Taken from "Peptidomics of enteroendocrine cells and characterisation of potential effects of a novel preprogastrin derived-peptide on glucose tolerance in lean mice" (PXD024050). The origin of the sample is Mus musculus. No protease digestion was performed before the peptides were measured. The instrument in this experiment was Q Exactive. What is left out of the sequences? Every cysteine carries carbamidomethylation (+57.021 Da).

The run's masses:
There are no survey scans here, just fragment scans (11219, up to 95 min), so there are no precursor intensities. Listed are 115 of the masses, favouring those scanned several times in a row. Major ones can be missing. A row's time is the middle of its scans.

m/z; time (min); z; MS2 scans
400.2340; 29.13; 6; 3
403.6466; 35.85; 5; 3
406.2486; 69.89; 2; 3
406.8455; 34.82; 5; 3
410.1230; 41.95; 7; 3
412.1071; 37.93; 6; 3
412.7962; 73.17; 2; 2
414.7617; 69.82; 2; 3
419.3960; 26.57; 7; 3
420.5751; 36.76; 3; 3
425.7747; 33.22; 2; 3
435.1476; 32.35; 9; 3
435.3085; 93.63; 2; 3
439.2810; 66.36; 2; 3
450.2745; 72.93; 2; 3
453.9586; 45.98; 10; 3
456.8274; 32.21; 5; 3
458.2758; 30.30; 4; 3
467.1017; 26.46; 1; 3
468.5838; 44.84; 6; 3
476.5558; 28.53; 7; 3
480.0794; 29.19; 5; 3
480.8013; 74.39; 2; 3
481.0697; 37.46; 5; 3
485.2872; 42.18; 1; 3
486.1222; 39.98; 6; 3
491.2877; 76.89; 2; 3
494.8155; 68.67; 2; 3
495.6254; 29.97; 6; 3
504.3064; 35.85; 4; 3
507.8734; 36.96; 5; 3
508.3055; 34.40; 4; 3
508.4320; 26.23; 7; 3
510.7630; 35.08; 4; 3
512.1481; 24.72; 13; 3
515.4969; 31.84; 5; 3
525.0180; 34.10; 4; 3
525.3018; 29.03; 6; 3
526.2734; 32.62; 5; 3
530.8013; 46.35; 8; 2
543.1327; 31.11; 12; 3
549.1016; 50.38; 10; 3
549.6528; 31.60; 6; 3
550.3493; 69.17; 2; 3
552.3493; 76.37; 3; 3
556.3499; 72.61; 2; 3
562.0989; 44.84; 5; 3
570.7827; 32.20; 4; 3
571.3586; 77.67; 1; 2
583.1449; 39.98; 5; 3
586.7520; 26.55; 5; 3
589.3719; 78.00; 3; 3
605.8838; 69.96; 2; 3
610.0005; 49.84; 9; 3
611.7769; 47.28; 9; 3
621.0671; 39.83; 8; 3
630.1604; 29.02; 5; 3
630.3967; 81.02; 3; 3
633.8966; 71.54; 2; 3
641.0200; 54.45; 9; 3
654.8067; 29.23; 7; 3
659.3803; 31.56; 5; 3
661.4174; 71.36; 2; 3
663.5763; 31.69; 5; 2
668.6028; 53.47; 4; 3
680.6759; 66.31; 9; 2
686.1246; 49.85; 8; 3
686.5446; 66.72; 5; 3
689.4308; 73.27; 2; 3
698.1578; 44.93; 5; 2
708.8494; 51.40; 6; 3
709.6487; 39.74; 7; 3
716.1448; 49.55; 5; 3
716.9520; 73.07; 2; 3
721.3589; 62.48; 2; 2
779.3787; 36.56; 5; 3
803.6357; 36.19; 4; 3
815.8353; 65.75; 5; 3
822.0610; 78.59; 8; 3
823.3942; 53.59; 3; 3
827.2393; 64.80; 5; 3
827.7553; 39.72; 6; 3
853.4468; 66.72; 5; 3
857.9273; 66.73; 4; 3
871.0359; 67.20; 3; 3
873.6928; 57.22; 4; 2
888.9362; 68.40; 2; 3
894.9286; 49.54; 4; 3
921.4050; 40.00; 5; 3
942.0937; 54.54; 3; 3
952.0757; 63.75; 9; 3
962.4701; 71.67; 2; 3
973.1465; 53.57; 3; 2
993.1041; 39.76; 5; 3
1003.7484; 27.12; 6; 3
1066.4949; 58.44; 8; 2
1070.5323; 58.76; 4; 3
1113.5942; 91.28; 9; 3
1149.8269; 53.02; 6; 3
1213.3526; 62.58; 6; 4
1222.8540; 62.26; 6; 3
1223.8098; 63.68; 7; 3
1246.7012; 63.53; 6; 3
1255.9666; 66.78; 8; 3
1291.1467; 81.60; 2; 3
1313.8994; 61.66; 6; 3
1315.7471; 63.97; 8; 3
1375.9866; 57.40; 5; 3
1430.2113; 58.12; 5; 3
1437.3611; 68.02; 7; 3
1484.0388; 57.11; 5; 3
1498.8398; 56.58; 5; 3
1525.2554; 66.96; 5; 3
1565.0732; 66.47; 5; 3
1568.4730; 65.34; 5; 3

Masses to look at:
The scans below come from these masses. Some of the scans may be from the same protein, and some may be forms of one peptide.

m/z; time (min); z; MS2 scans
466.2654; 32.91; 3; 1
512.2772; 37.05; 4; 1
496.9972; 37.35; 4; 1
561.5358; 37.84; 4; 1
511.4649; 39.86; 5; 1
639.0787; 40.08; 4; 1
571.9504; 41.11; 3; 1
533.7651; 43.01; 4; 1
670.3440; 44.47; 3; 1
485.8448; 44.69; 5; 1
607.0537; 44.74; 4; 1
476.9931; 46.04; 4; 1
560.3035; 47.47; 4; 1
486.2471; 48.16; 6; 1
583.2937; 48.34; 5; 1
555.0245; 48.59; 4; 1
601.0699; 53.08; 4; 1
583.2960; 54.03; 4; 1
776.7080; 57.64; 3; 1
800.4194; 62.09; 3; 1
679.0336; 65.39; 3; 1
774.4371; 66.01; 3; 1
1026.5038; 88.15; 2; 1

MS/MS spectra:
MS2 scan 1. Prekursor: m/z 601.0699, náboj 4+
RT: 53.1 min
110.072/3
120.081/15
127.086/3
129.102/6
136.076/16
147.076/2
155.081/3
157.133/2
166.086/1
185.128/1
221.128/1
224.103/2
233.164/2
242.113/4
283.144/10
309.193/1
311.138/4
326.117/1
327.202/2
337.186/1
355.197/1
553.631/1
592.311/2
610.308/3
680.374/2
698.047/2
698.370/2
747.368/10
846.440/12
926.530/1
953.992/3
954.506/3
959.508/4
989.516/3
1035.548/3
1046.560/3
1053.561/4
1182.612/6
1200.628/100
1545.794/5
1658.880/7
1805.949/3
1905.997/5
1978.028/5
Call: YFIATFIADHIRHHAKYLNA (fairly high)
Fragment ions:
110.072/3 [H immonium]
120.081/15 [F immonium]
127.086/3 [?]
129.102/6 [?]
136.076/16 [Y immonium]
147.076/2 [?]
155.081/3 [?]
157.133/2 [?]
166.086/1 [?]
185.128/1 [?]
221.128/1 [?]
224.103/2 [?]
233.164/2 [?]
242.113/4 [?]
283.144/10 [a2]
309.193/1 [?]
311.138/4 [b2]
326.117/1 [?]
327.202/2 [?]
337.186/1 [?]
355.197/1 [?]
553.631/1 [y14+++]
592.311/2 [?]
610.308/3 [?]
680.374/2 [y11++]
698.047/2 [?]
698.370/2 [?]
747.368/10 [?]
846.440/12 [?]
926.530/1 [?]
953.992/3 [y16++]
954.506/3 [?]
959.508/4 [?]
989.516/3 [y17++]
1035.548/3 [?]
1046.560/3 [?]
1053.561/4 [?]
1182.612/6 [?]
1200.628/100 [?]
1545.794/5 [y13]
1658.880/7 [y14]
1805.949/3 [y15]
1905.997/5 [?]
1978.028/5 [y17]

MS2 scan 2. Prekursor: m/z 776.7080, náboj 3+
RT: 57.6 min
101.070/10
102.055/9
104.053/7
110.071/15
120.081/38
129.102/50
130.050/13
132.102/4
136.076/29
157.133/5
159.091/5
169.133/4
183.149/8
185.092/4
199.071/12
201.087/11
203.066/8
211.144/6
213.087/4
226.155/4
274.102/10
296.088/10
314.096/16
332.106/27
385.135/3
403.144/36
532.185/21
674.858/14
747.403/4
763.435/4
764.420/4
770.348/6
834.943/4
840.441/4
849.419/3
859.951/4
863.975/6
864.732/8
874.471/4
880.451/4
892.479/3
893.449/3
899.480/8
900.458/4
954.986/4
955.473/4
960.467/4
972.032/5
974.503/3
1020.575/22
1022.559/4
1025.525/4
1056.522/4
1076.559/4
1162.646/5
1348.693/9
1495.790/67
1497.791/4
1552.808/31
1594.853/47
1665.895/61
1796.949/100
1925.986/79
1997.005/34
Call: (+42.01)-SSDAEMAVFGEAAPYLRKSEK (high)
Fragment ions:
101.070/10 [?]
102.055/9 [a1]
104.053/7 [M immonium]
110.071/15 [?]
120.081/38 [F immonium]
129.102/50 [y1-H2O]
130.050/13 [b1]
132.102/4 [?]
136.076/29 [Y immonium]
157.133/5 [?]
159.091/5 [?]
169.133/4 [?]
183.149/8 [?]
185.092/4 [?]
199.071/12 [b2-H2O]
201.087/11 [internal AE]
203.066/8 [internal SD]
211.144/6 [?]
213.087/4 [?]
226.155/4 [?]
274.102/10 [internal SDA]
296.088/10 [?]
314.096/16 [b3-H2O]
332.106/27 [b3]
385.135/3 [b4-H2O]
403.144/36 [b4]
532.185/21 [b5]
674.858/14 [y12++]
747.403/4 [?]
763.435/4 [?]
764.420/4 [?]
770.348/6 [?]
834.943/4 [?]
840.441/4 [?]
849.419/3 [?]
859.951/4 [?]
863.975/6 [?]
864.732/8 [?]
874.471/4 [?]
880.451/4 [?]
892.479/3 [?]
893.449/3 [?]
899.480/8 [?]
900.458/4 [?]
954.986/4 [y17-NH3++]
955.473/4 [?]
960.467/4 [?]
972.032/5 [?]
974.503/3 [?]
1020.575/22 [y8]
1022.559/4 [?]
1025.525/4 [?]
1056.522/4 [y19++]
1076.559/4 [?]
1162.646/5 [y10]
1348.693/9 [?]
1495.790/67 [y13]
1497.791/4 [?]
1552.808/31 [?]
1594.853/47 [y14]
1665.895/61 [y15]
1796.949/100 [y16]
1925.986/79 [y17]
1997.005/34 [y18]

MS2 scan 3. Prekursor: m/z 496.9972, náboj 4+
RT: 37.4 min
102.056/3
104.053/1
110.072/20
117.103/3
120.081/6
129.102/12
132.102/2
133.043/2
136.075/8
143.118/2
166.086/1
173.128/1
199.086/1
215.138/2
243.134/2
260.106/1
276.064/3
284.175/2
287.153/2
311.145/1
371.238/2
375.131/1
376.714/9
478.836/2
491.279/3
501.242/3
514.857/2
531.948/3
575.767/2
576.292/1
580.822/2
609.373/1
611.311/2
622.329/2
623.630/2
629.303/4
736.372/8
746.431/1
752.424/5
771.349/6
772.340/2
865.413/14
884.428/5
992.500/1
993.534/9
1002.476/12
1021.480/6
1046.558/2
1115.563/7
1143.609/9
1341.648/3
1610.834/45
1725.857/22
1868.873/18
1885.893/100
Call: VCDIRPEIHENYRING (high)
Fragment ions:
102.056/3 [E immonium]
104.053/1 [?]
110.072/20 [H immonium]
117.103/3 [?]
120.081/6 [?]
129.102/12 [?]
132.102/2 [?]
133.043/2 [C(cam) immonium]
136.075/8 [Y immonium]
143.118/2 [?]
166.086/1 [?]
173.128/1 [?]
199.086/1 [?]
215.138/2 [internal EI-CO]
243.134/2 [internal EI]
260.106/1 [b2]
276.064/3 [internal CD]
284.175/2 [?]
287.153/2 [?]
311.145/1 [?]
371.238/2 [?]
375.131/1 [b3]
376.714/9 [?]
478.836/2 [?]
491.279/3 [?]
501.242/3 [?]
514.857/2 [?]
531.948/3 [?]
575.767/2 [?]
576.292/1 [?]
580.822/2 [?]
609.373/1 [?]
611.311/2 [?]
622.329/2 [y5]
623.630/2 [?]
629.303/4 [y15+++]
736.372/8 [y6]
746.431/1 [?]
752.424/5 [?]
771.349/6 [?]
772.340/2 [?]
865.413/14 [y7]
884.428/5 [?]
992.500/1 [?]
993.534/9 [?]
1002.476/12 [y8]
1021.480/6 [?]
1046.558/2 [?]
1115.563/7 [y9]
1143.609/9 [?]
1341.648/3 [y11]
1610.834/45 [y13]
1725.857/22 [y14]
1868.873/18 [y15-NH3]
1885.893/100 [y15]

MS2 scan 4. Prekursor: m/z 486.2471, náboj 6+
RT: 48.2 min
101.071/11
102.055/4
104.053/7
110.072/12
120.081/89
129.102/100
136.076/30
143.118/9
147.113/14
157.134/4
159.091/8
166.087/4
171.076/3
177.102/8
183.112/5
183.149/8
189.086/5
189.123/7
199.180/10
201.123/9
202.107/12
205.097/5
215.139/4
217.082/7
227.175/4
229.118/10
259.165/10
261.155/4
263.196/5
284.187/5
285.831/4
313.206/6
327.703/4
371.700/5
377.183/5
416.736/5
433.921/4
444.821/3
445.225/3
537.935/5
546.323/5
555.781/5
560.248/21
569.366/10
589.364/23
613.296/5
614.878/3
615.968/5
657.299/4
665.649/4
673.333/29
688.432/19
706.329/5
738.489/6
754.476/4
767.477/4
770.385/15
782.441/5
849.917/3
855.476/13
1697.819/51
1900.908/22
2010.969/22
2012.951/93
Call: LDMKANPIQGFSAKWDYDKNEWKK (fairly high)
Fragment ions:
101.071/11 [Q immonium]
102.055/4 [E immonium]
104.053/7 [M immonium]
110.072/12 [?]
120.081/89 [F immonium]
129.102/100 [y1-H2O]
136.076/30 [Y immonium]
143.118/9 [?]
147.113/14 [y1]
157.134/4 [?]
159.091/8 [W immonium]
166.087/4 [?]
171.076/3 [?]
177.102/8 [internal GF-CO]
183.112/5 [?]
183.149/8 [?]
189.086/5 [?]
189.123/7 [?]
199.180/10 [?]
201.123/9 [a2]
202.107/12 [?]
205.097/5 [internal GF]
215.139/4 [?]
217.082/7 [?]
227.175/4 [?]
229.118/10 [b2]
259.165/10 [?]
261.155/4 [?]
263.196/5 [?]
284.187/5 [?]
285.831/4 [?]
313.206/6 [?]
327.703/4 [?]
371.700/5 [?]
377.183/5 [b7-NH3++]
416.736/5 [y6++]
433.921/4 [?]
444.821/3 [?]
445.225/3 [internal MKAN]
537.935/5 [?]
546.323/5 [?]
555.781/5 [y8++]
560.248/21 [?]
569.366/10 [?]
589.364/23 [?]
613.296/5 [y9++]
614.878/3 [?]
615.968/5 [?]
657.299/4 [?]
665.649/4 [?]
673.333/29 [b6]
688.432/19 [?]
706.329/5 [y10++]
738.489/6 [?]
754.476/4 [?]
767.477/4 [?]
770.385/15 [b7]
782.441/5 [?]
849.917/3 [?]
855.476/13 [?]
1697.819/51 [y13]
1900.908/22 [?]
2010.969/22 [?]
2012.951/93 [y16-NH3]

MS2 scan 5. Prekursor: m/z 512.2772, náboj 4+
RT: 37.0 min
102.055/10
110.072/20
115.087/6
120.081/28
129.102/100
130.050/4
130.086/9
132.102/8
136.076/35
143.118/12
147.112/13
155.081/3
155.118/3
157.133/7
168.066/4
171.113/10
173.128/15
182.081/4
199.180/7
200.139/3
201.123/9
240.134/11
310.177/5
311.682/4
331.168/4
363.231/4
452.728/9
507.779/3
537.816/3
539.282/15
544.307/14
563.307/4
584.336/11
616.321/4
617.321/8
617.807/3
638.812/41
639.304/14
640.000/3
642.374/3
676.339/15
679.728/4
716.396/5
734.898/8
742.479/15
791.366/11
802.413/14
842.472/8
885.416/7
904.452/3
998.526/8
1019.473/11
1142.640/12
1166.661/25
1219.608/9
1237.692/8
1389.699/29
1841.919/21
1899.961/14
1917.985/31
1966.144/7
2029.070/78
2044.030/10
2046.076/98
Call: KASEKLLGSIDIDHTQYK (high)
Fragment ions:
102.055/10 [E immonium]
110.072/20 [H immonium]
115.087/6 [?]
120.081/28 [?]
129.102/100 [y1-H2O]
130.050/4 [?]
130.086/9 [y1-NH3]
132.102/8 [?]
136.076/35 [Y immonium]
143.118/12 [?]
147.112/13 [y1]
155.081/3 [?]
155.118/3 [?]
157.133/7 [?]
168.066/4 [?]
171.113/10 [?]
173.128/15 [?]
182.081/4 [?]
199.180/7 [?]
200.139/3 [b2]
201.123/9 [?]
240.134/11 [?]
310.177/5 [y2]
311.682/4 [?]
331.168/4 [?]
363.231/4 [?]
452.728/9 [y7++]
507.779/3 [?]
537.816/3 [?]
539.282/15 [y4]
544.307/14 [b5]
563.307/4 [b11-NH3++]
584.336/11 [?]
616.321/4 [y16+++]
617.321/8 [?]
617.807/3 [?]
638.812/41 [y11++]
639.304/14 [?]
640.000/3 [y17+++]
642.374/3 [?]
676.339/15 [y5]
679.728/4 [?]
716.396/5 [?]
734.898/8 [?]
742.479/15 [?]
791.366/11 [y6]
802.413/14 [?]
842.472/8 [?]
885.416/7 [?]
904.452/3 [y7]
998.526/8 [?]
1019.473/11 [y8]
1142.640/12 [b11]
1166.661/25 [?]
1219.608/9 [?]
1237.692/8 [?]
1389.699/29 [y12]
1841.919/21 [?]
1899.961/14 [b17]
1917.985/31 [y17]
1966.144/7 [?]
2029.070/78 [?]
2044.030/10 [?]
2046.076/98 [p]

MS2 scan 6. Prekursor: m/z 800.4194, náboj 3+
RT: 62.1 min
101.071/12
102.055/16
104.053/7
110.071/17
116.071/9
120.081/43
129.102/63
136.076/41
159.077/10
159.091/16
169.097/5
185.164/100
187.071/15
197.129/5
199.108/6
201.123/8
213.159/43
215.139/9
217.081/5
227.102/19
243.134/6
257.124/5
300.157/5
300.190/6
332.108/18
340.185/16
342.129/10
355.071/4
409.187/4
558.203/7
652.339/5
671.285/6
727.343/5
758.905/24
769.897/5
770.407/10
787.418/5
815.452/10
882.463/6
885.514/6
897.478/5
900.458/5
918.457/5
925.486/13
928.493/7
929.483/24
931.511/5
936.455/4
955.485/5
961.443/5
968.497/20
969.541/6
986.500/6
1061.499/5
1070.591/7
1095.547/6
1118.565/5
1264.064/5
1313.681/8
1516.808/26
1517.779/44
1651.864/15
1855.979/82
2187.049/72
Call: IVSEDPELPYMRPPLSKELW (fairly high)
Fragment ions:
101.071/12 [?]
102.055/16 [E immonium]
104.053/7 [M immonium]
110.071/17 [?]
116.071/9 [?]
120.081/43 [?]
129.102/63 [?]
136.076/41 [Y immonium]
159.077/10 [?]
159.091/16 [W immonium]
169.097/5 [?]
185.164/100 [a2]
187.071/15 [?]
197.129/5 [?]
199.108/6 [internal PE-CO]
201.123/8 [internal LS]
213.159/43 [b2]
215.139/9 [internal EL-CO]
217.081/5 [internal SE]
227.102/19 [internal PE]
243.134/6 [internal EL]
257.124/5 [?]
300.157/5 [?]
300.190/6 [b3]
332.108/18 [internal SED]
340.185/16 [internal PEL]
342.129/10 [internal EDP]
355.071/4 [?]
409.187/4 [?]
558.203/7 [?]
652.339/5 [?]
671.285/6 [?]
727.343/5 [?]
758.905/24 [y12++]
769.897/5 [?]
770.407/10 [?]
787.418/5 [?]
815.452/10 [y13++]
882.463/6 [?]
885.514/6 [?]
897.478/5 [?]
900.458/5 [?]
918.457/5 [?]
925.486/13 [?]
928.493/7 [y15++]
929.483/24 [?]
931.511/5 [?]
936.455/4 [?]
955.485/5 [?]
961.443/5 [?]
968.497/20 [b17-NH3++]
969.541/6 [y8]
986.500/6 [?]
1061.499/5 [?]
1070.591/7 [?]
1095.547/6 [?]
1118.565/5 [?]
1264.064/5 [?]
1313.681/8 [?]
1516.808/26 [y12]
1517.779/44 [?]
1651.864/15 [?]
1855.979/82 [y15]
2187.049/72 [y18]

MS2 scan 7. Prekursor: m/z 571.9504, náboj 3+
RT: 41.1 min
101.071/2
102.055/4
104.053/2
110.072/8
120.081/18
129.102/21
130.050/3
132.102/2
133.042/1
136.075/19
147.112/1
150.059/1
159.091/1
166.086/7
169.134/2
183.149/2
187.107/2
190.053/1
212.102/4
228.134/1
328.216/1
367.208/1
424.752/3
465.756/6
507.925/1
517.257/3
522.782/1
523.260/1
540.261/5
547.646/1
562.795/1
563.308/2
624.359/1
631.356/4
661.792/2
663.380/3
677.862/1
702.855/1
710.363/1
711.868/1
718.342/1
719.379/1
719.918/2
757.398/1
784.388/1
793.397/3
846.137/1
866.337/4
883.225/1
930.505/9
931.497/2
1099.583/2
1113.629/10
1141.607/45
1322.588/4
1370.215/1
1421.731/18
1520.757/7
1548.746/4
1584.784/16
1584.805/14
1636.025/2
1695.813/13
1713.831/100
Call: (+42.01)-SYCRQEGKDRIIF (high)
Fragment ions:
101.071/2 [Q immonium]
102.055/4 [a1]
104.053/2 [?]
110.072/8 [?]
120.081/18 [F immonium]
129.102/21 [?]
130.050/3 [b1]
132.102/2 [?]
133.042/1 [C(cam) immonium]
136.075/19 [Y immonium]
147.112/1 [?]
150.059/1 [?]
159.091/1 [?]
166.086/7 [y1]
169.134/2 [?]
183.149/2 [?]
187.107/2 [?]
190.053/1 [?]
212.102/4 [?]
228.134/1 [?]
328.216/1 [?]
367.208/1 [?]
424.752/3 [y7++]
465.756/6 [?]
507.925/1 [?]
517.257/3 [?]
522.782/1 [?]
523.260/1 [?]
540.261/5 [?]
547.646/1 [?]
562.795/1 [?]
563.308/2 [?]
624.359/1 [?]
631.356/4 [y10++]
661.792/2 [b10++]
663.380/3 [y5]
677.862/1 [?]
702.855/1 [y11-NH3++]
710.363/1 [?]
711.868/1 [?]
718.342/1 [b11++]
719.379/1 [?]
719.918/2 [?]
757.398/1 [?]
784.388/1 [y12-NH3++]
793.397/3 [?]
846.137/1 [?]
866.337/4 [b6]
883.225/1 [?]
930.505/9 [?]
931.497/2 [?]
1099.583/2 [?]
1113.629/10 [?]
1141.607/45 [?]
1322.588/4 [b10]
1370.215/1 [?]
1421.731/18 [y11]
1520.757/7 [a12]
1548.746/4 [b12]
1584.784/16 [?]
1584.805/14 [y12]
1636.025/2 [?]
1695.813/13 [?]
1713.831/100 [p]

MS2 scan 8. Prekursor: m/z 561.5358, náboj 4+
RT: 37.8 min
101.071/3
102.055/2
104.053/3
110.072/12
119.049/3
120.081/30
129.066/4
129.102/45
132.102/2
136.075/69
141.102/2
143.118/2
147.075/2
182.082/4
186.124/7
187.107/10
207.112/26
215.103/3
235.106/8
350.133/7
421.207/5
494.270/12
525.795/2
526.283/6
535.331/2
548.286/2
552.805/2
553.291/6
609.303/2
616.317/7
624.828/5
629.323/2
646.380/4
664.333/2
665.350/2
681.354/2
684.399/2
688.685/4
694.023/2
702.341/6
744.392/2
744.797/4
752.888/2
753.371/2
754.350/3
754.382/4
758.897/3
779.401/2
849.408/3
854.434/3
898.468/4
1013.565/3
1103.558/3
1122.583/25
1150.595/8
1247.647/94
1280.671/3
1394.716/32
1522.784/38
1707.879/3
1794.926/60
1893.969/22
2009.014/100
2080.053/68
Call: YADVSGKQFPVTRGQDVGRY (high)
Fragment ions:
101.071/3 [Q immonium]
102.055/2 [?]
104.053/3 [?]
110.072/12 [?]
119.049/3 [?]
120.081/30 [F immonium]
129.066/4 [?]
129.102/45 [?]
132.102/2 [?]
136.075/69 [Y immonium]
141.102/2 [?]
143.118/2 [?]
147.075/2 [?]
182.082/4 [y1]
186.124/7 [internal GK]
187.107/10 [internal VS]
207.112/26 [a2]
215.103/3 [internal DV]
235.106/8 [b2]
350.133/7 [b3]
421.207/5 [?]
494.270/12 [y4]
525.795/2 [?]
526.283/6 [?]
535.331/2 [?]
548.286/2 [?]
552.805/2 [?]
553.291/6 [?]
609.303/2 [y5]
616.317/7 [?]
624.828/5 [?]
629.323/2 [?]
646.380/4 [?]
664.333/2 [?]
665.350/2 [?]
681.354/2 [?]
684.399/2 [?]
688.685/4 [?]
694.023/2 [y19+++]
702.341/6 [?]
744.392/2 [?]
744.797/4 [?]
752.888/2 [y13-H2O++]
753.371/2 [y13-NH3++]
754.350/3 [?]
754.382/4 [?]
758.897/3 [?]
779.401/2 [?]
849.408/3 [b8]
854.434/3 [y15++]
898.468/4 [?]
1013.565/3 [?]
1103.558/3 [?]
1122.583/25 [?]
1150.595/8 [y10]
1247.647/94 [y11]
1280.671/3 [?]
1394.716/32 [y12]
1522.784/38 [y13]
1707.879/3 [y15]
1794.926/60 [y16]
1893.969/22 [y17]
2009.014/100 [y18]
2080.053/68 [y19]

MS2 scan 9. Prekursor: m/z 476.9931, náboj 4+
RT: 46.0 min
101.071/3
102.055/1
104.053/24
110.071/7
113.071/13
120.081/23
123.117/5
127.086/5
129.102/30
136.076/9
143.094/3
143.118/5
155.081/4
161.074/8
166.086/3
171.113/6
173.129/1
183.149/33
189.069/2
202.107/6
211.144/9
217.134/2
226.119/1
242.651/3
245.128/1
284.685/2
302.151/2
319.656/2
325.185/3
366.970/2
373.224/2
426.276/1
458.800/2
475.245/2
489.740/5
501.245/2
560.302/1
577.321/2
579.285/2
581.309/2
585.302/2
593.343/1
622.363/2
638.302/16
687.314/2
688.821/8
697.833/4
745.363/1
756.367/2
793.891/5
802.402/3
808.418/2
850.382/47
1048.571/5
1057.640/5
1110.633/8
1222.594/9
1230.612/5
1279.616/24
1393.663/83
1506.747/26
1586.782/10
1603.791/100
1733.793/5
Call: LGMPINGPFKPDHYRY (high)
Fragment ions:
101.071/3 [?]
102.055/1 [?]
104.053/24 [M immonium]
110.071/7 [H immonium]
113.071/13 [?]
120.081/23 [F immonium]
123.117/5 [?]
127.086/5 [internal GP-CO]
129.102/30 [?]
136.076/9 [Y immonium]
143.094/3 [?]
143.118/5 [a2]
155.081/4 [internal GP]
161.074/8 [internal GM-CO]
166.086/3 [?]
171.113/6 [b2]
173.129/1 [?]
183.149/33 [internal PI-CO]
189.069/2 [internal GM]
202.107/6 [?]
211.144/9 [internal PI]
217.134/2 [internal PF-CO]
226.119/1 [?]
242.651/3 [?]
245.128/1 [internal PF]
284.685/2 [?]
302.151/2 [b3]
319.656/2 [y4++]
325.185/3 [internal PIN]
366.970/2 [?]
373.224/2 [internal PFK]
426.276/1 [?]
458.800/2 [?]
475.245/2 [?]
489.740/5 [y7++]
501.245/2 [y3]
560.302/1 [?]
577.321/2 [?]
579.285/2 [?]
581.309/2 [?]
585.302/2 [internal PFKPD]
593.343/1 [?]
622.363/2 [?]
638.302/16 [y4]
687.314/2 [?]
688.821/8 [y11-NH3++]
697.833/4 [?]
745.363/1 [y12-NH3++]
756.367/2 [?]
793.891/5 [y13-NH3++]
802.402/3 [y13++]
808.418/2 [?]
850.382/47 [y6]
1048.571/5 [?]
1057.640/5 [?]
1110.633/8 [?]
1222.594/9 [y9]
1230.612/5 [?]
1279.616/24 [y10]
1393.663/83 [y11]
1506.747/26 [y12]
1586.782/10 [y13-NH3]
1603.791/100 [y13]
1733.793/5 [?]

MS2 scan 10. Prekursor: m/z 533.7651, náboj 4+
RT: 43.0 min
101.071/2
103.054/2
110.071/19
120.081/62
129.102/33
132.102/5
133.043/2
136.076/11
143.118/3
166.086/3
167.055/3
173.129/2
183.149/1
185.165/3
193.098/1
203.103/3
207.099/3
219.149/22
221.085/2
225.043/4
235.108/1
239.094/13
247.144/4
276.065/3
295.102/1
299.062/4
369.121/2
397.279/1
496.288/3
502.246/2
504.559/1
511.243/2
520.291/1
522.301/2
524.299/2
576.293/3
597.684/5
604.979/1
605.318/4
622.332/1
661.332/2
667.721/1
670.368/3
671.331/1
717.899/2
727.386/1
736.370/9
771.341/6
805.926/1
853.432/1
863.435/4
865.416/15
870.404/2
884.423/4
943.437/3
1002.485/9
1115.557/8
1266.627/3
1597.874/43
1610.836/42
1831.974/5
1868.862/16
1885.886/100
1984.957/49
Compared with scan 3, this peptide measures about 147.07 Da heavier. The peaks in common include scan 3's y5, y6, y7, y8, y9, y13 and y15.
Call: FVCDIRPEIHENYRING (high)
Fragment ions:
101.071/2 [?]
103.054/2 [?]
110.071/19 [H immonium]
120.081/62 [F immonium]
129.102/33 [?]
132.102/5 [?]
133.043/2 [C(cam) immonium]
136.076/11 [Y immonium]
143.118/3 [?]
166.086/3 [?]
167.055/3 [?]
173.129/2 [?]
183.149/1 [?]
185.165/3 [?]
193.098/1 [?]
203.103/3 [?]
207.099/3 [?]
219.149/22 [a2]
221.085/2 [?]
225.043/4 [?]
235.108/1 [?]
239.094/13 [?]
247.144/4 [b2]
276.065/3 [internal CD]
295.102/1 [?]
299.062/4 [?]
369.121/2 [?]
397.279/1 [?]
496.288/3 [internal IRPE]
502.246/2 [?]
504.559/1 [?]
511.243/2 [?]
520.291/1 [?]
522.301/2 [?]
524.299/2 [?]
576.293/3 [?]
597.684/5 [?]
604.979/1 [?]
605.318/4 [?]
622.332/1 [y5]
661.332/2 [?]
667.721/1 [?]
670.368/3 [?]
671.331/1 [y11++]
717.899/2 [?]
727.386/1 [?]
736.370/9 [y6]
771.341/6 [?]
805.926/1 [y13++]
853.432/1 [?]
863.435/4 [y14++]
865.416/15 [y7]
870.404/2 [?]
884.423/4 [?]
943.437/3 [y15++]
1002.485/9 [y8]
1115.557/8 [y9]
1266.627/3 [?]
1597.874/43 [?]
1610.836/42 [y13]
1831.974/5 [?]
1868.862/16 [y15-NH3]
1885.886/100 [y15]
1984.957/49 [y16]

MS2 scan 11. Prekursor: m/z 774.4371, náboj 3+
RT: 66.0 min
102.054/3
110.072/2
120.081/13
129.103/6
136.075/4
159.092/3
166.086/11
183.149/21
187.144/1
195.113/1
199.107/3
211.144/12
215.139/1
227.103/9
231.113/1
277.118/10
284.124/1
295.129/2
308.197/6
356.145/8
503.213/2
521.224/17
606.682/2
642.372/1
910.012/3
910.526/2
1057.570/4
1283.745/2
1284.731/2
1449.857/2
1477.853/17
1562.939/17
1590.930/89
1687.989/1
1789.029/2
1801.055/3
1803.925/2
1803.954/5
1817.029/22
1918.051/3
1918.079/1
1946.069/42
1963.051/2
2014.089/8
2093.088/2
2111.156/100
Call: PLPPLPEYGGKVRLGLIPEEF (fairly high)
Fragment ions:
102.054/3 [E immonium]
110.072/2 [?]
120.081/13 [F immonium]
129.103/6 [?]
136.075/4 [Y immonium]
159.092/3 [?]
166.086/11 [y1]
183.149/21 [a2]
187.144/1 [?]
195.113/1 [internal PP]
199.107/3 [internal PE-CO]
211.144/12 [b2]
215.139/1 [?]
227.103/9 [internal PE]
231.113/1 [?]
277.118/10 [y2-H2O]
284.124/1 [?]
295.129/2 [y2]
308.197/6 [b3]
356.145/8 [internal PEE]
503.213/2 [y4-H2O]
521.224/17 [y4]
606.682/2 [?]
642.372/1 [y11-NH3++]
910.012/3 [?]
910.526/2 [?]
1057.570/4 [?]
1283.745/2 [y11-NH3]
1284.731/2 [?]
1449.857/2 [?]
1477.853/17 [?]
1562.939/17 [?]
1590.930/89 [?]
1687.989/1 [b16]
1789.029/2 [?]
1801.055/3 [?]
1803.925/2 [?]
1803.954/5 [y16]
1817.029/22 [?]
1918.051/3 [?]
1918.079/1 [?]
1946.069/42 [?]
1963.051/2 [?]
2014.089/8 [y18]
2093.088/2 [?]
2111.156/100 [y19]

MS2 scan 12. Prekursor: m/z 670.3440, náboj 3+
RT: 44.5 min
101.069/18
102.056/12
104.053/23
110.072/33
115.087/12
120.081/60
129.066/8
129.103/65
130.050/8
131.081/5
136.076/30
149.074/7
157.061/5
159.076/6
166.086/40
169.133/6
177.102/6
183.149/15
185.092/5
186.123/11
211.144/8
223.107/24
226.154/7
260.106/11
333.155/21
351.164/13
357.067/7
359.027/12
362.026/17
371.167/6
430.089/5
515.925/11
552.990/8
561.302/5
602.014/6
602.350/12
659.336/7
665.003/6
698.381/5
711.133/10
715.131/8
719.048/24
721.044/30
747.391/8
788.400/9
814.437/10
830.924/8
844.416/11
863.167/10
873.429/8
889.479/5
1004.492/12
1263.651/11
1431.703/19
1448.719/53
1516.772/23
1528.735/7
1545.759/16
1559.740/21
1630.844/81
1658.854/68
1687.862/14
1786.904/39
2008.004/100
Call: MQTKRMLDMKANPIQGF (high)
Fragment ions:
101.069/18 [Q immonium]
102.056/12 [?]
104.053/23 [M immonium]
110.072/33 [?]
115.087/12 [?]
120.081/60 [F immonium]
129.066/8 [?]
129.103/65 [?]
130.050/8 [?]
131.081/5 [?]
136.076/30 [?]
149.074/7 [?]
157.061/5 [?]
159.076/6 [?]
166.086/40 [y1]
169.133/6 [?]
177.102/6 [?]
183.149/15 [internal PI-CO]
185.092/5 [?]
186.123/11 [?]
211.144/8 [internal PI]
223.107/24 [y2]
226.154/7 [?]
260.106/11 [b2]
333.155/21 [a3]
351.164/13 [y3]
357.067/7 [?]
359.027/12 [?]
362.026/17 [?]
371.167/6 [?]
430.089/5 [?]
515.925/11 [?]
552.990/8 [?]
561.302/5 [y5]
602.014/6 [?]
602.350/12 [?]
659.336/7 [b11-NH3++]
665.003/6 [?]
698.381/5 [?]
711.133/10 [?]
715.131/8 [?]
719.048/24 [?]
721.044/30 [?]
747.391/8 [?]
788.400/9 [?]
814.437/10 [?]
830.924/8 [?]
844.416/11 [?]
863.167/10 [?]
873.429/8 [?]
889.479/5 [b7]
1004.492/12 [b8]
1263.651/11 [b10]
1431.703/19 [b12-NH3]
1448.719/53 [b12]
1516.772/23 [?]
1528.735/7 [b13-NH3]
1545.759/16 [b13]
1559.740/21 [?]
1630.844/81 [y14-H2O]
1658.854/68 [b14]
1687.862/14 [?]
1786.904/39 [b15]
2008.004/100 [?]

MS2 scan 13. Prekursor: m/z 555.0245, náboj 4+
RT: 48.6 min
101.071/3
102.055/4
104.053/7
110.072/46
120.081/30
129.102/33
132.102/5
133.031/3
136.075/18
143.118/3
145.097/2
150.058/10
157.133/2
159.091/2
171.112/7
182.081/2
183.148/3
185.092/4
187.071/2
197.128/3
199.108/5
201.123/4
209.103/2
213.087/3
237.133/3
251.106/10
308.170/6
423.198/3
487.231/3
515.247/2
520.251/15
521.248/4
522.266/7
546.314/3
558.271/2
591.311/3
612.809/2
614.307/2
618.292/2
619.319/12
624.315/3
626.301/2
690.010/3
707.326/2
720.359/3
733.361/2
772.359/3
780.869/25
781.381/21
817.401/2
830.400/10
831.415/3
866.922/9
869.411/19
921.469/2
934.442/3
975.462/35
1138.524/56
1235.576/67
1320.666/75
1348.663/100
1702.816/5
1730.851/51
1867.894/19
Call: PTYADRRDYPLPDVAHVTM (high)
Fragment ions:
101.071/3 [?]
102.055/4 [?]
104.053/7 [M immonium]
110.072/46 [H immonium]
120.081/30 [?]
129.102/33 [?]
132.102/5 [?]
133.031/3 [?]
136.075/18 [Y immonium]
143.118/3 [?]
145.097/2 [?]
150.058/10 [y1]
157.133/2 [?]
159.091/2 [?]
171.112/7 [a2]
182.081/2 [?]
183.148/3 [?]
185.092/4 [internal PD-CO]
187.071/2 [internal AD]
197.128/3 [?]
199.108/5 [b2]
201.123/4 [internal VT]
209.103/2 [internal AH]
213.087/3 [internal PD]
237.133/3 [internal HV]
251.106/10 [y2]
308.170/6 [internal VAH]
423.198/3 [internal DVAH]
487.231/3 [y4]
515.247/2 [?]
520.251/15 [internal PDVAH]
521.248/4 [?]
522.266/7 [?]
546.314/3 [?]
558.271/2 [y5]
591.311/3 [?]
612.809/2 [y11-H2O++]
614.307/2 [?]
618.292/2 [b10++]
619.319/12 [y16+++]
624.315/3 [?]
626.301/2 [?]
690.010/3 [b18+++]
707.326/2 [?]
720.359/3 [?]
733.361/2 [?]
772.359/3 [y7]
780.869/25 [b13++]
781.381/21 [?]
817.401/2 [?]
830.400/10 [b14++]
831.415/3 [?]
866.922/9 [?]
869.411/19 [y8]
921.469/2 [?]
934.442/3 [b16++]
975.462/35 [b8]
1138.524/56 [b9]
1235.576/67 [b10]
1320.666/75 [a11]
1348.663/100 [b11]
1702.816/5 [?]
1730.851/51 [b15]
1867.894/19 [b16]

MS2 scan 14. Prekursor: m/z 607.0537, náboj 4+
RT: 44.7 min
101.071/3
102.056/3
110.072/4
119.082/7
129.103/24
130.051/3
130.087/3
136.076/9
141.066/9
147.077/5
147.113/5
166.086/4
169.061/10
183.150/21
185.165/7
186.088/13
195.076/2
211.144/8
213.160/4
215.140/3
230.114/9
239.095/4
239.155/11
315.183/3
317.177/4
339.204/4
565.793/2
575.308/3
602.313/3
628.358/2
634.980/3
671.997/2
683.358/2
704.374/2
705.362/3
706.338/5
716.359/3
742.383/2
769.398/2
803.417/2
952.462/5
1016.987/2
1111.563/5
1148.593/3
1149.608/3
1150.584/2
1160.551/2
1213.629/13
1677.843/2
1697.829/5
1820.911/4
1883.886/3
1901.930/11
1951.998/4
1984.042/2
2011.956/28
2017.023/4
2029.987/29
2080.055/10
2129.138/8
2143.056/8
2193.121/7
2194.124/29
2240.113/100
Against scan 4, the neutral mass is about 487.25 Da lighter. The peaks in common include scan 4's y1, y10++ and y13.
Call: ANPIQGFSAKWDYDKNEWKK (fairly high)
Fragment ions:
101.071/3 [Q immonium]
102.056/3 [E immonium]
110.072/4 [?]
119.082/7 [?]
129.103/24 [y1-H2O]
130.051/3 [?]
130.087/3 [y1-NH3]
136.076/9 [Y immonium]
141.066/9 [?]
147.077/5 [?]
147.113/5 [y1]
166.086/4 [?]
169.061/10 [b2-NH3]
183.150/21 [internal PI-CO]
185.165/7 [?]
186.088/13 [b2]
195.076/2 [?]
211.144/8 [internal PI]
213.160/4 [?]
215.140/3 [?]
230.114/9 [?]
239.095/4 [?]
239.155/11 [?]
315.183/3 [internal KW]
317.177/4 [?]
339.204/4 [internal PIQ]
565.793/2 [?]
575.308/3 [?]
602.313/3 [?]
628.358/2 [?]
634.980/3 [?]
671.997/2 [?]
683.358/2 [?]
704.374/2 [y5]
705.362/3 [?]
706.338/5 [y10++]
716.359/3 [?]
742.383/2 [?]
769.398/2 [?]
803.417/2 [?]
952.462/5 [?]
1016.987/2 [?]
1111.563/5 [y18-H2O++]
1148.593/3 [?]
1149.608/3 [?]
1150.584/2 [?]
1160.551/2 [?]
1213.629/13 [?]
1677.843/2 [?]
1697.829/5 [y13]
1820.911/4 [?]
1883.886/3 [?]
1901.930/11 [y15]
1951.998/4 [?]
1984.042/2 [?]
2011.956/28 [y16-H2O]
2017.023/4 [?]
2029.987/29 [y16]
2080.055/10 [?]
2129.138/8 [?]
2143.056/8 [y17]
2193.121/7 [?]
2194.124/29 [?]
2240.113/100 [y18]

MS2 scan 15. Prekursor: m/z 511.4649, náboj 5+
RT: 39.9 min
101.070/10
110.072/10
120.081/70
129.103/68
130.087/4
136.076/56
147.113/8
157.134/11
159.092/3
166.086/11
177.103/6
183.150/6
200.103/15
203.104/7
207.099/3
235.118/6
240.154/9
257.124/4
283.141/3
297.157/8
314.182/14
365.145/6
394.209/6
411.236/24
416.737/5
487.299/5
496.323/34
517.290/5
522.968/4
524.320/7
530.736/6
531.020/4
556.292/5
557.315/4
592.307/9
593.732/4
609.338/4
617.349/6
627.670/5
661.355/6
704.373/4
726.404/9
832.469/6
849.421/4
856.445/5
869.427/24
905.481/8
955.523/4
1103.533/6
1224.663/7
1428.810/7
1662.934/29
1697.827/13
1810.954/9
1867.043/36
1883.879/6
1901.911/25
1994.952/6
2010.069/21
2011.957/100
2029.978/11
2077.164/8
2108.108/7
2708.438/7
Compared with scan 14, this peptide measures about 128.10 Da heavier. Recurring here: scan 14's y1, y5, y13, y15 and y16. Shifted by that mass: that scan's b2 to 314.182 (b3 here).
Call: KANPIQGFSAKWDYDKNEWKK (fairly high)
Fragment ions:
101.070/10 [Q immonium]
110.072/10 [?]
120.081/70 [F immonium]
129.103/68 [y1-H2O]
130.087/4 [y1-NH3]
136.076/56 [Y immonium]
147.113/8 [y1]
157.134/11 [?]
159.092/3 [W immonium]
166.086/11 [?]
177.103/6 [?]
183.150/6 [?]
200.103/15 [?]
203.104/7 [?]
207.099/3 [?]
235.118/6 [?]
240.154/9 [?]
257.124/4 [?]
283.141/3 [internal ANP]
297.157/8 [b3-NH3]
314.182/14 [b3]
365.145/6 [?]
394.209/6 [b4-NH3]
411.236/24 [b4]
416.737/5 [y6++]
487.299/5 [?]
496.323/34 [a5]
517.290/5 [?]
522.968/4 [?]
524.320/7 [b5]
530.736/6 [?]
531.020/4 [?]
556.292/5 [?]
557.315/4 [?]
592.307/9 [?]
593.732/4 [?]
609.338/4 [?]
617.349/6 [?]
627.670/5 [?]
661.355/6 [?]
704.373/4 [y5]
726.404/9 [?]
832.469/6 [y6]
849.421/4 [y13++]
856.445/5 [?]
869.427/24 [?]
905.481/8 [?]
955.523/4 [?]
1103.533/6 [?]
1224.663/7 [?]
1428.810/7 [?]
1662.934/29 [?]
1697.827/13 [y13]
1810.954/9 [?]
1867.043/36 [?]
1883.879/6 [?]
1901.911/25 [y15]
1994.952/6 [?]
2010.069/21 [?]
2011.957/100 [y16-H2O]
2029.978/11 [y16]
2077.164/8 [?]
2108.108/7 [?]
2708.438/7 [?]

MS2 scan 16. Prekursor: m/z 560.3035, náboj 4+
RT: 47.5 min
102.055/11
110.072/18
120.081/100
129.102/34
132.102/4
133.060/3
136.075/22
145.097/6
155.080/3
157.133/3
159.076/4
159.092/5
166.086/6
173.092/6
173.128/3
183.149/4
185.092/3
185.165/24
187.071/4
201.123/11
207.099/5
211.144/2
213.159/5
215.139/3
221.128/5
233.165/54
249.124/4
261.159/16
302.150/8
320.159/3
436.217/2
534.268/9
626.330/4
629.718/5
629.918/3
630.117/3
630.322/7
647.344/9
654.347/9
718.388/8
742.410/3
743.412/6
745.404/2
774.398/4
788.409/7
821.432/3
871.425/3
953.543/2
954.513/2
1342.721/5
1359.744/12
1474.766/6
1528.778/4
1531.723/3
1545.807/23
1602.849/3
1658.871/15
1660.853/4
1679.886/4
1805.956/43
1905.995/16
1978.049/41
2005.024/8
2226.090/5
Relative to scan 1, the neutral mass is about 163.07 Da lighter. Shared peaks include that scan's y13, y14, y15 and y17.
Call: FIATFIADHIRHHAKYLNA (fairly high)
Fragment ions:
102.055/11 [?]
110.072/18 [H immonium]
120.081/100 [F immonium]
129.102/34 [?]
132.102/4 [?]
133.060/3 [?]
136.075/22 [Y immonium]
145.097/6 [internal AT-CO]
155.080/3 [internal AT-H2O]
157.133/3 [?]
159.076/4 [?]
159.092/5 [?]
166.086/6 [?]
173.092/6 [internal AT]
173.128/3 [?]
183.149/4 [?]
185.092/3 [?]
185.165/24 [?]
187.071/4 [y2-NH3]
201.123/11 [?]
207.099/5 [?]
211.144/2 [?]
213.159/5 [?]
215.139/3 [?]
221.128/5 [internal TF-CO]
233.165/54 [a2]
249.124/4 [internal TF]
261.159/16 [b2]
302.150/8 [internal ATF-H2O]
320.159/3 [internal ATF]
436.217/2 [?]
534.268/9 [?]
626.330/4 [?]
629.718/5 [?]
629.918/3 [?]
630.117/3 [?]
630.322/7 [?]
647.344/9 [?]
654.347/9 [?]
718.388/8 [?]
742.410/3 [?]
743.412/6 [?]
745.404/2 [?]
774.398/4 [?]
788.409/7 [?]
821.432/3 [y14-NH3++]
871.425/3 [?]
953.543/2 [?]
954.513/2 [?]
1342.721/5 [y11-NH3]
1359.744/12 [y11]
1474.766/6 [y12]
1528.778/4 [y13-NH3]
1531.723/3 [?]
1545.807/23 [y13]
1602.849/3 [?]
1658.871/15 [y14]
1660.853/4 [?]
1679.886/4 [?]
1805.956/43 [y15]
1905.995/16 [?]
1978.049/41 [y17]
2005.024/8 [?]
2226.090/5 [?]

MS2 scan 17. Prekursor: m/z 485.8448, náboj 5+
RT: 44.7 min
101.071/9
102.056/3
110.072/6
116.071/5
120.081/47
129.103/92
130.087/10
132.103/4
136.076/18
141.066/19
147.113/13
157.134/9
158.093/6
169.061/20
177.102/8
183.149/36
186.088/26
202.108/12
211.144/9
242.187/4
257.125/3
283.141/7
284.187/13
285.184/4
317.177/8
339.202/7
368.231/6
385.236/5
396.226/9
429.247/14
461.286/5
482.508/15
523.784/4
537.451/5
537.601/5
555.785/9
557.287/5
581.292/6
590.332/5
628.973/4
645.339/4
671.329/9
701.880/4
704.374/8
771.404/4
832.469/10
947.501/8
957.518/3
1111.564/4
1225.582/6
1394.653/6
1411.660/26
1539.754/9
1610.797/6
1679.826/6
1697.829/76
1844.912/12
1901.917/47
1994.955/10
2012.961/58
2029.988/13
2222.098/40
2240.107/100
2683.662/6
The same neutral mass as scan 14, at another charge and at about the same time. Shared peaks include that scan's b2, y1, y5, y13, y15, y16 and y18.
Call: ANPIQGFSAKWDYDKNEWKK (high)
Fragment ions:
101.071/9 [Q immonium]
102.056/3 [E immonium]
110.072/6 [?]
116.071/5 [?]
120.081/47 [F immonium]
129.103/92 [y1-H2O]
130.087/10 [y1-NH3]
132.103/4 [?]
136.076/18 [Y immonium]
141.066/19 [?]
147.113/13 [y1]
157.134/9 [?]
158.093/6 [a2]
169.061/20 [b2-NH3]
177.102/8 [?]
183.149/36 [internal PI-CO]
186.088/26 [b2]
202.108/12 [?]
211.144/9 [internal PI]
242.187/4 [?]
257.125/3 [?]
283.141/7 [b3]
284.187/13 [?]
285.184/4 [?]
317.177/8 [?]
339.202/7 [internal PIQ]
368.231/6 [a4]
385.236/5 [?]
396.226/9 [b4]
429.247/14 [?]
461.286/5 [y3]
482.508/15 [?]
523.784/4 [?]
537.451/5 [?]
537.601/5 [y12+++]
555.785/9 [y8++]
557.287/5 [?]
581.292/6 [?]
590.332/5 [y4]
628.973/4 [?]
645.339/4 [?]
671.329/9 [?]
701.880/4 [?]
704.374/8 [y5]
771.404/4 [?]
832.469/10 [y6]
947.501/8 [y7]
957.518/3 [?]
1111.564/4 [y18-H2O++]
1225.582/6 [y9]
1394.653/6 [y10-NH3]
1411.660/26 [y10]
1539.754/9 [y11]
1610.797/6 [y12]
1679.826/6 [y13-H2O]
1697.829/76 [y13]
1844.912/12 [y14]
1901.917/47 [y15]
1994.955/10 [?]
2012.961/58 [y16-NH3]
2029.988/13 [y16]
2222.098/40 [y18-H2O]
2240.107/100 [y18]
2683.662/6 [?]

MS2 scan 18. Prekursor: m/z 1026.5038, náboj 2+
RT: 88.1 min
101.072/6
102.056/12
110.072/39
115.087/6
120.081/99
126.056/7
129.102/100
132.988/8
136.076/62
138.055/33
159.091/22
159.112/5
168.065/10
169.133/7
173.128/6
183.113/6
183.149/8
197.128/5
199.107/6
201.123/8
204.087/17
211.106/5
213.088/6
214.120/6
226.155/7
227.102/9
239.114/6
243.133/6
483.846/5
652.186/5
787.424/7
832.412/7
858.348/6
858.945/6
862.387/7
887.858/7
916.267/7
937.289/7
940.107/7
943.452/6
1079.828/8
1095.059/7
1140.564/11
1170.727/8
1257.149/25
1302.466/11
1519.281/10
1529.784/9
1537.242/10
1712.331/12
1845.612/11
Call: unknown

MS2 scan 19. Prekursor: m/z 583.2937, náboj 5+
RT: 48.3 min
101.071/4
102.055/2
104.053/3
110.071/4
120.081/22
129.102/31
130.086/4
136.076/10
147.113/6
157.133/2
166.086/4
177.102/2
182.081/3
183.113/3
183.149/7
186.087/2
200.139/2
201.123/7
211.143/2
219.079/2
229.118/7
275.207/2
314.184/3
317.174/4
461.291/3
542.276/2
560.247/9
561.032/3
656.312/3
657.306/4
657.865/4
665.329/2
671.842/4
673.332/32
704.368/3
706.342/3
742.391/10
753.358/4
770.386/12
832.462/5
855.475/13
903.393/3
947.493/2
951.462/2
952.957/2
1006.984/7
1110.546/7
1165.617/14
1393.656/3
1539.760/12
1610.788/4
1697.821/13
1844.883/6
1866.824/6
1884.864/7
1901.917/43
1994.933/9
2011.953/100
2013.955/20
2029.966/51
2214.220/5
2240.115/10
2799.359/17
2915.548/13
The same neutral mass as scan 4, in a different charge state and at about the same time. Recurring here: scan 4's b2, b6, b7, y1, y10++ and y13.
Call: LDMKANPIQGFSAKWDYDKNEWKK (high)
Fragment ions:
101.071/4 [Q immonium]
102.055/2 [E immonium]
104.053/3 [M immonium]
110.071/4 [?]
120.081/22 [F immonium]
129.102/31 [y1-H2O]
130.086/4 [y1-NH3]
136.076/10 [Y immonium]
147.113/6 [y1]
157.133/2 [?]
166.086/4 [?]
177.102/2 [?]
182.081/3 [?]
183.113/3 [?]
183.149/7 [internal PI-CO]
186.087/2 [internal AN]
200.139/2 [internal KA]
201.123/7 [a2]
211.143/2 [internal PI]
219.079/2 [?]
229.118/7 [b2]
275.207/2 [y2]
314.184/3 [internal KAN]
317.174/4 [?]
461.291/3 [y3]
542.276/2 [?]
560.247/9 [?]
561.032/3 [?]
656.312/3 [b6-NH3]
657.306/4 [?]
657.865/4 [?]
665.329/2 [?]
671.842/4 [?]
673.332/32 [b6]
704.368/3 [y5]
706.342/3 [y10++]
742.391/10 [b14-H2O++]
753.358/4 [b7-NH3]
770.386/12 [b7]
832.462/5 [y6]
855.475/13 [?]
903.393/3 [?]
947.493/2 [y7]
951.462/2 [y15++]
952.957/2 [?]
1006.984/7 [y16-NH3++]
1110.546/7 [y8]
1165.617/14 [?]
1393.656/3 [y10-H2O]
1539.760/12 [y11]
1610.788/4 [y12]
1697.821/13 [y13]
1844.883/6 [y14]
1866.824/6 [?]
1884.864/7 [y15-NH3]
1901.917/43 [y15]
1994.933/9 [?]
2011.953/100 [y16-H2O]
2013.955/20 [?]
2029.966/51 [y16]
2214.220/5 [?]
2240.115/10 [y18]
2799.359/17 [y23]
2915.548/13 [?]

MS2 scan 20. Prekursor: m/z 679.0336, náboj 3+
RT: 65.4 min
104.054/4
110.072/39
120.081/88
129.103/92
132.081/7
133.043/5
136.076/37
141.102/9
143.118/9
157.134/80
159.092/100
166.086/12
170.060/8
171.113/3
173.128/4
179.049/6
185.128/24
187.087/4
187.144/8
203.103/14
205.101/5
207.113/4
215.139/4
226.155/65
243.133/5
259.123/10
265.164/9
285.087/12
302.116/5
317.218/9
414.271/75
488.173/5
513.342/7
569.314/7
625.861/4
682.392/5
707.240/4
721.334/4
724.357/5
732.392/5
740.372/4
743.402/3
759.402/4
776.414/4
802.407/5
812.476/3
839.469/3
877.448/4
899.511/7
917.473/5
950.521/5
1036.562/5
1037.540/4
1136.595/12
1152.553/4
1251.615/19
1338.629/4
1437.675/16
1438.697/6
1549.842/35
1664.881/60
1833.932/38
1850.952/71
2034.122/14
Call: ALWDGELLTHSGLEVPKGL (high)
Fragment ions:
104.054/4 [?]
110.072/39 [H immonium]
120.081/88 [?]
129.103/92 [?]
132.081/7 [?]
133.043/5 [?]
136.076/37 [?]
141.102/9 [?]
143.118/9 [?]
157.134/80 [a2]
159.092/100 [W immonium]
166.086/12 [?]
170.060/8 [?]
171.113/3 [y2-H2O]
173.128/4 [?]
179.049/6 [?]
185.128/24 [b2]
187.087/4 [?]
187.144/8 [internal LT-CO]
203.103/14 [?]
205.101/5 [?]
207.113/4 [?]
215.139/4 [internal LT]
226.155/65 [internal PK]
243.133/5 [internal EL]
259.123/10 [?]
265.164/9 [?]
285.087/12 [?]
302.116/5 [?]
317.218/9 [y3]
414.271/75 [y4]
488.173/5 [internal WDGE]
513.342/7 [y5]
569.314/7 [y11++]
625.861/4 [y12++]
682.392/5 [y13++]
707.240/4 [?]
721.334/4 [?]
724.357/5 [?]
732.392/5 [?]
740.372/4 [?]
743.402/3 [?]
759.402/4 [?]
776.414/4 [?]
802.407/5 [b15-H2O++]
812.476/3 [y8]
839.469/3 [?]
877.448/4 [?]
899.511/7 [y9]
917.473/5 [y17-NH3++]
950.521/5 [?]
1036.562/5 [y10]
1037.540/4 [?]
1136.595/12 [b10]
1152.553/4 [?]
1251.615/19 [?]
1338.629/4 [?]
1437.675/16 [?]
1438.697/6 [?]
1549.842/35 [y15]
1664.881/60 [y16]
1833.932/38 [y17-NH3]
1850.952/71 [y17]
2034.122/14 [?]

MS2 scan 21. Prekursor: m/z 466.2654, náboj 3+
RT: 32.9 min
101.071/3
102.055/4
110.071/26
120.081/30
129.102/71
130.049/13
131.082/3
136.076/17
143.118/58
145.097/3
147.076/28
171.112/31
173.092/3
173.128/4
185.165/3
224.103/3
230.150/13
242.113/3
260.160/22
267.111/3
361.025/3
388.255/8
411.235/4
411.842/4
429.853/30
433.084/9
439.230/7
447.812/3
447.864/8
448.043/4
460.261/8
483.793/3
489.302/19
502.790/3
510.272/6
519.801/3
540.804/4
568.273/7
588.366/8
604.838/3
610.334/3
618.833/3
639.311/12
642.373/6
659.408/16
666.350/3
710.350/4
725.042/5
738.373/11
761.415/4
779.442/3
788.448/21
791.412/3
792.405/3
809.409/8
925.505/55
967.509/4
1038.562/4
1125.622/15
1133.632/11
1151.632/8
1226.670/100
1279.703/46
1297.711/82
Call: VATSIHEAVTKIQ (high)
Fragment ions:
101.071/3 [Q immonium]
102.055/4 [E immonium]
110.071/26 [H immonium]
120.081/30 [?]
129.102/71 [?]
130.049/13 [y1-NH3]
131.082/3 [?]
136.076/17 [?]
143.118/58 [a2]
145.097/3 [internal AT-CO]
147.076/28 [y1]
171.112/31 [b2]
173.092/3 [internal AT]
173.128/4 [?]
185.165/3 [?]
224.103/3 [?]
230.150/13 [internal TK]
242.113/3 [?]
260.160/22 [y2]
267.111/3 [?]
361.025/3 [?]
388.255/8 [y3]
411.235/4 [?]
411.842/4 [?]
429.853/30 [?]
433.084/9 [?]
439.230/7 [internal TSIH]
447.812/3 [?]
447.864/8 [?]
448.043/4 [?]
460.261/8 [p-H2O+++]
483.793/3 [?]
489.302/19 [y4]
502.790/3 [?]
510.272/6 [?]
519.801/3 [y9++]
540.804/4 [?]
568.273/7 [?]
588.366/8 [y5]
604.838/3 [y11-H2O++]
610.334/3 [?]
618.833/3 [?]
639.311/12 [?]
642.373/6 [?]
659.408/16 [y6]
666.350/3 [?]
710.350/4 [?]
725.042/5 [?]
738.373/11 [b7]
761.415/4 [?]
779.442/3 [?]
788.448/21 [y7]
791.412/3 [?]
792.405/3 [?]
809.409/8 [b8]
925.505/55 [y8]
967.509/4 [?]
1038.562/4 [?]
1125.622/15 [y10]
1133.632/11 [?]
1151.632/8 [?]
1226.670/100 [y11]
1279.703/46 [y12-H2O]
1297.711/82 [y12]

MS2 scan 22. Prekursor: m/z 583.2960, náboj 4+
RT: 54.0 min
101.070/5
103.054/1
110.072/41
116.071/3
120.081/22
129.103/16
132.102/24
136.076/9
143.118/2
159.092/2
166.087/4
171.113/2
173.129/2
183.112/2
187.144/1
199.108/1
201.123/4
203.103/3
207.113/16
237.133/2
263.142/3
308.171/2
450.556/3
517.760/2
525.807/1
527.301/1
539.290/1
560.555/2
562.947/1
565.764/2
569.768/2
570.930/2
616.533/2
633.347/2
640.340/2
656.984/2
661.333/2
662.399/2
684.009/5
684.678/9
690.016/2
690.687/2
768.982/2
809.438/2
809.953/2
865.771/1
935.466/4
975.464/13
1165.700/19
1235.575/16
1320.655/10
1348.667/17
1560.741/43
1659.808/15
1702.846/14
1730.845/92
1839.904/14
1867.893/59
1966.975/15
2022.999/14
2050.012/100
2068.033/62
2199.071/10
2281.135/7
Relative to scan 13, this peptide measures about 113.09 Da heavier. Recurring here: scan 13's b2, b8, b10, b11, b15, b16 and b18+++. Moved by the same mass: scan 13's y1 to 263.142 (y2 here).
Call: PTYADRRDYPLPDVAHVTML (high)
Fragment ions:
101.070/5 [?]
103.054/1 [?]
110.072/41 [H immonium]
116.071/3 [?]
120.081/22 [?]
129.103/16 [?]
132.102/24 [y1]
136.076/9 [Y immonium]
143.118/2 [?]
159.092/2 [?]
166.087/4 [?]
171.113/2 [a2]
173.129/2 [internal VT-CO]
183.112/2 [internal VT-H2O]
187.144/1 [?]
199.108/1 [b2]
201.123/4 [internal VT]
203.103/3 [?]
207.113/16 [?]
237.133/2 [internal HV]
263.142/3 [y2]
308.171/2 [internal VAH]
450.556/3 [?]
517.760/2 [?]
525.807/1 [?]
527.301/1 [?]
539.290/1 [y10-H2O++]
560.555/2 [?]
562.947/1 [?]
565.764/2 [?]
569.768/2 [b9++]
570.930/2 [?]
616.533/2 [?]
633.347/2 [?]
640.340/2 [?]
656.984/2 [?]
661.333/2 [?]
662.399/2 [?]
684.009/5 [?]
684.678/9 [?]
690.016/2 [b18+++]
690.687/2 [?]
768.982/2 [?]
809.438/2 [?]
809.953/2 [?]
865.771/1 [?]
935.466/4 [?]
975.464/13 [b8]
1165.700/19 [?]
1235.575/16 [b10]
1320.655/10 [?]
1348.667/17 [b11]
1560.741/43 [b13]
1659.808/15 [b14]
1702.846/14 [a15]
1730.845/92 [b15]
1839.904/14 [a16]
1867.893/59 [b16]
1966.975/15 [b17]
2022.999/14 [?]
2050.012/100 [b18-H2O]
2068.033/62 [b18]
2199.071/10 [b19]
2281.135/7 [?]

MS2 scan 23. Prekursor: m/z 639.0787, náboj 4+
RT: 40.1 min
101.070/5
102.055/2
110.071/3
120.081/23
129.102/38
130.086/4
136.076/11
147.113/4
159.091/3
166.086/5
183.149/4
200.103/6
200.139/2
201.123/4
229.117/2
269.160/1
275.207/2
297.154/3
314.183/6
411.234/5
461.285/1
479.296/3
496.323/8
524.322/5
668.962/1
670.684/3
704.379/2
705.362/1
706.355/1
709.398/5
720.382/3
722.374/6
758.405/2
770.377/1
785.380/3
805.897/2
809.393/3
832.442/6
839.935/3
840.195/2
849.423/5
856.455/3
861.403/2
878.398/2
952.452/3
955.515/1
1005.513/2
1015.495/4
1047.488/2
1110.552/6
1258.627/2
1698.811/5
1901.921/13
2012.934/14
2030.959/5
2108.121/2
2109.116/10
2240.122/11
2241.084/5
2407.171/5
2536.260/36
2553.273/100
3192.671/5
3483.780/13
The same neutral mass as scan 15, in a different charge state and at about the same time. Recurring here: scan 15's b3, b4, b5, y1, y5, y13++ and y15.
Call: KANPIQGFSAKWDYDKNEWKK (high)
Fragment ions:
101.070/5 [Q immonium]
102.055/2 [E immonium]
110.071/3 [?]
120.081/23 [F immonium]
129.102/38 [y1-H2O]
130.086/4 [y1-NH3]
136.076/11 [Y immonium]
147.113/4 [y1]
159.091/3 [W immonium]
166.086/5 [?]
183.149/4 [?]
200.103/6 [?]
200.139/2 [b2]
201.123/4 [?]
229.117/2 [?]
269.160/1 [?]
275.207/2 [y2]
297.154/3 [b3-NH3]
314.183/6 [b3]
411.234/5 [b4]
461.285/1 [y3]
479.296/3 [?]
496.323/8 [a5]
524.322/5 [b5]
668.962/1 [?]
670.684/3 [?]
704.379/2 [y5]
705.362/1 [?]
706.355/1 [?]
709.398/5 [b7]
720.382/3 [?]
722.374/6 [b13++]
758.405/2 [?]
770.377/1 [y11++]
785.380/3 [y19+++]
805.897/2 [y12++]
809.393/3 [?]
832.442/6 [?]
839.935/3 [?]
840.195/2 [?]
849.423/5 [y13++]
856.455/3 [b8]
861.403/2 [b15++]
878.398/2 [?]
952.452/3 [?]
955.515/1 [?]
1005.513/2 [?]
1015.495/4 [y16++]
1047.488/2 [?]
1110.552/6 [y8]
1258.627/2 [?]
1698.811/5 [?]
1901.921/13 [y15]
2012.934/14 [y16-NH3]
2030.959/5 [?]
2108.121/2 [?]
2109.116/10 [?]
2240.122/11 [y18]
2241.084/5 [?]
2407.171/5 [b20]
2536.260/36 [?]
2553.273/100 [p]
3192.671/5 [?]
3483.780/13 [?]

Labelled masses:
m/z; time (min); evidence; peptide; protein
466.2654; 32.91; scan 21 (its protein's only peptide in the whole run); VATSIHEAVTKIQ; Got1 (rests on one peptide)
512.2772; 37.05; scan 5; KASEKLLGSIDIDHTQYK; Myh4 (or a close relative)
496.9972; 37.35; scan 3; VCDIRPEIHENYRING; Atp6v1g1
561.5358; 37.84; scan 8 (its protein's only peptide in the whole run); YADVSGKQFPVTRGQDVGRY; Ssr4 (rests on one peptide)
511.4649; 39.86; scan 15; KANPIQGFSAKWDYDKNEWKK; Cox4i1
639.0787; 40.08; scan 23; KANPIQGFSAKWDYDKNEWKK; Cox4i1
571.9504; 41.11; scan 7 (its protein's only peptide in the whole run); (+42.01)-SYCRQEGKDRIIF; Chchd4 (rests on one peptide)
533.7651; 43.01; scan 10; FVCDIRPEIHENYRING; Atp6v1g1
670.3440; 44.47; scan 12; MQTKRMLDMKANPIQGF; Cox4i1
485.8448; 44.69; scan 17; ANPIQGFSAKWDYDKNEWKK; Cox4i1
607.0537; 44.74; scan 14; ANPIQGFSAKWDYDKNEWKK; Cox4i1
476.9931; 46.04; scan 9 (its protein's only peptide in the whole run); LGMPINGPFKPDHYRY; Ahcy (rests on one peptide)
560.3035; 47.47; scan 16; FIATFIADHIRHHAKYLNA; Esd
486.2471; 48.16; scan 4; LDMKANPIQGFSAKWDYDKNEWKK; Cox4i1
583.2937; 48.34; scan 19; LDMKANPIQGFSAKWDYDKNEWKK; Cox4i1
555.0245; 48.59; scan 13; PTYADRRDYPLPDVAHVTM; Cox4i1
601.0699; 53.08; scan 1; YFIATFIADHIRHHAKYLNA; Esd
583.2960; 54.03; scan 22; PTYADRRDYPLPDVAHVTML; Cox4i1
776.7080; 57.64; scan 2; (+42.01)-SSDAEMAVFGEAAPYLRKSEK; Myh4 (or a close relative)
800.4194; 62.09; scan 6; IVSEDPELPYMRPPLSKELW; Aifm1
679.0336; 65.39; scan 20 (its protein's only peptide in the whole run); ALWDGELLTHSGLEVPKGL; Spryd4 (rests on one peptide)
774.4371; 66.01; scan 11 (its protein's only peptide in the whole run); PLPPLPEYGGKVRLGLIPEEF; Atp5pb (rests on one peptide)
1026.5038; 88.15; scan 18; unassigned; -

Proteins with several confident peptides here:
- Scans 1 and 16: 2 peptides of S-formylglutathione hydrolase (Esd, Q9R0P3). These scans cover residues 263-282 of its 282 residues.
- Scans 2 and 5: 2 peptides of Myosin-4 (Myh4, Q5SX39). These scans cover residues 2-22 and 744-761 of its 1939 residues. Each could also come from a close relative.
- Scans 3 and 10: 2 peptides of V-type proton ATPase subunit G 1 (Atp6v1g1, Q9CR51). These scans cover residues 102-118 of its 118 residues.
- Scans 4, 12, 13, 14, 15, 17, 19, 22 and 23: 6 peptides of Cytochrome c oxidase subunit 4 isoform 1, mitochondrial (Cox4i1, P19783). These scans cover residues 36-55 and 140-169 of its 169 residues.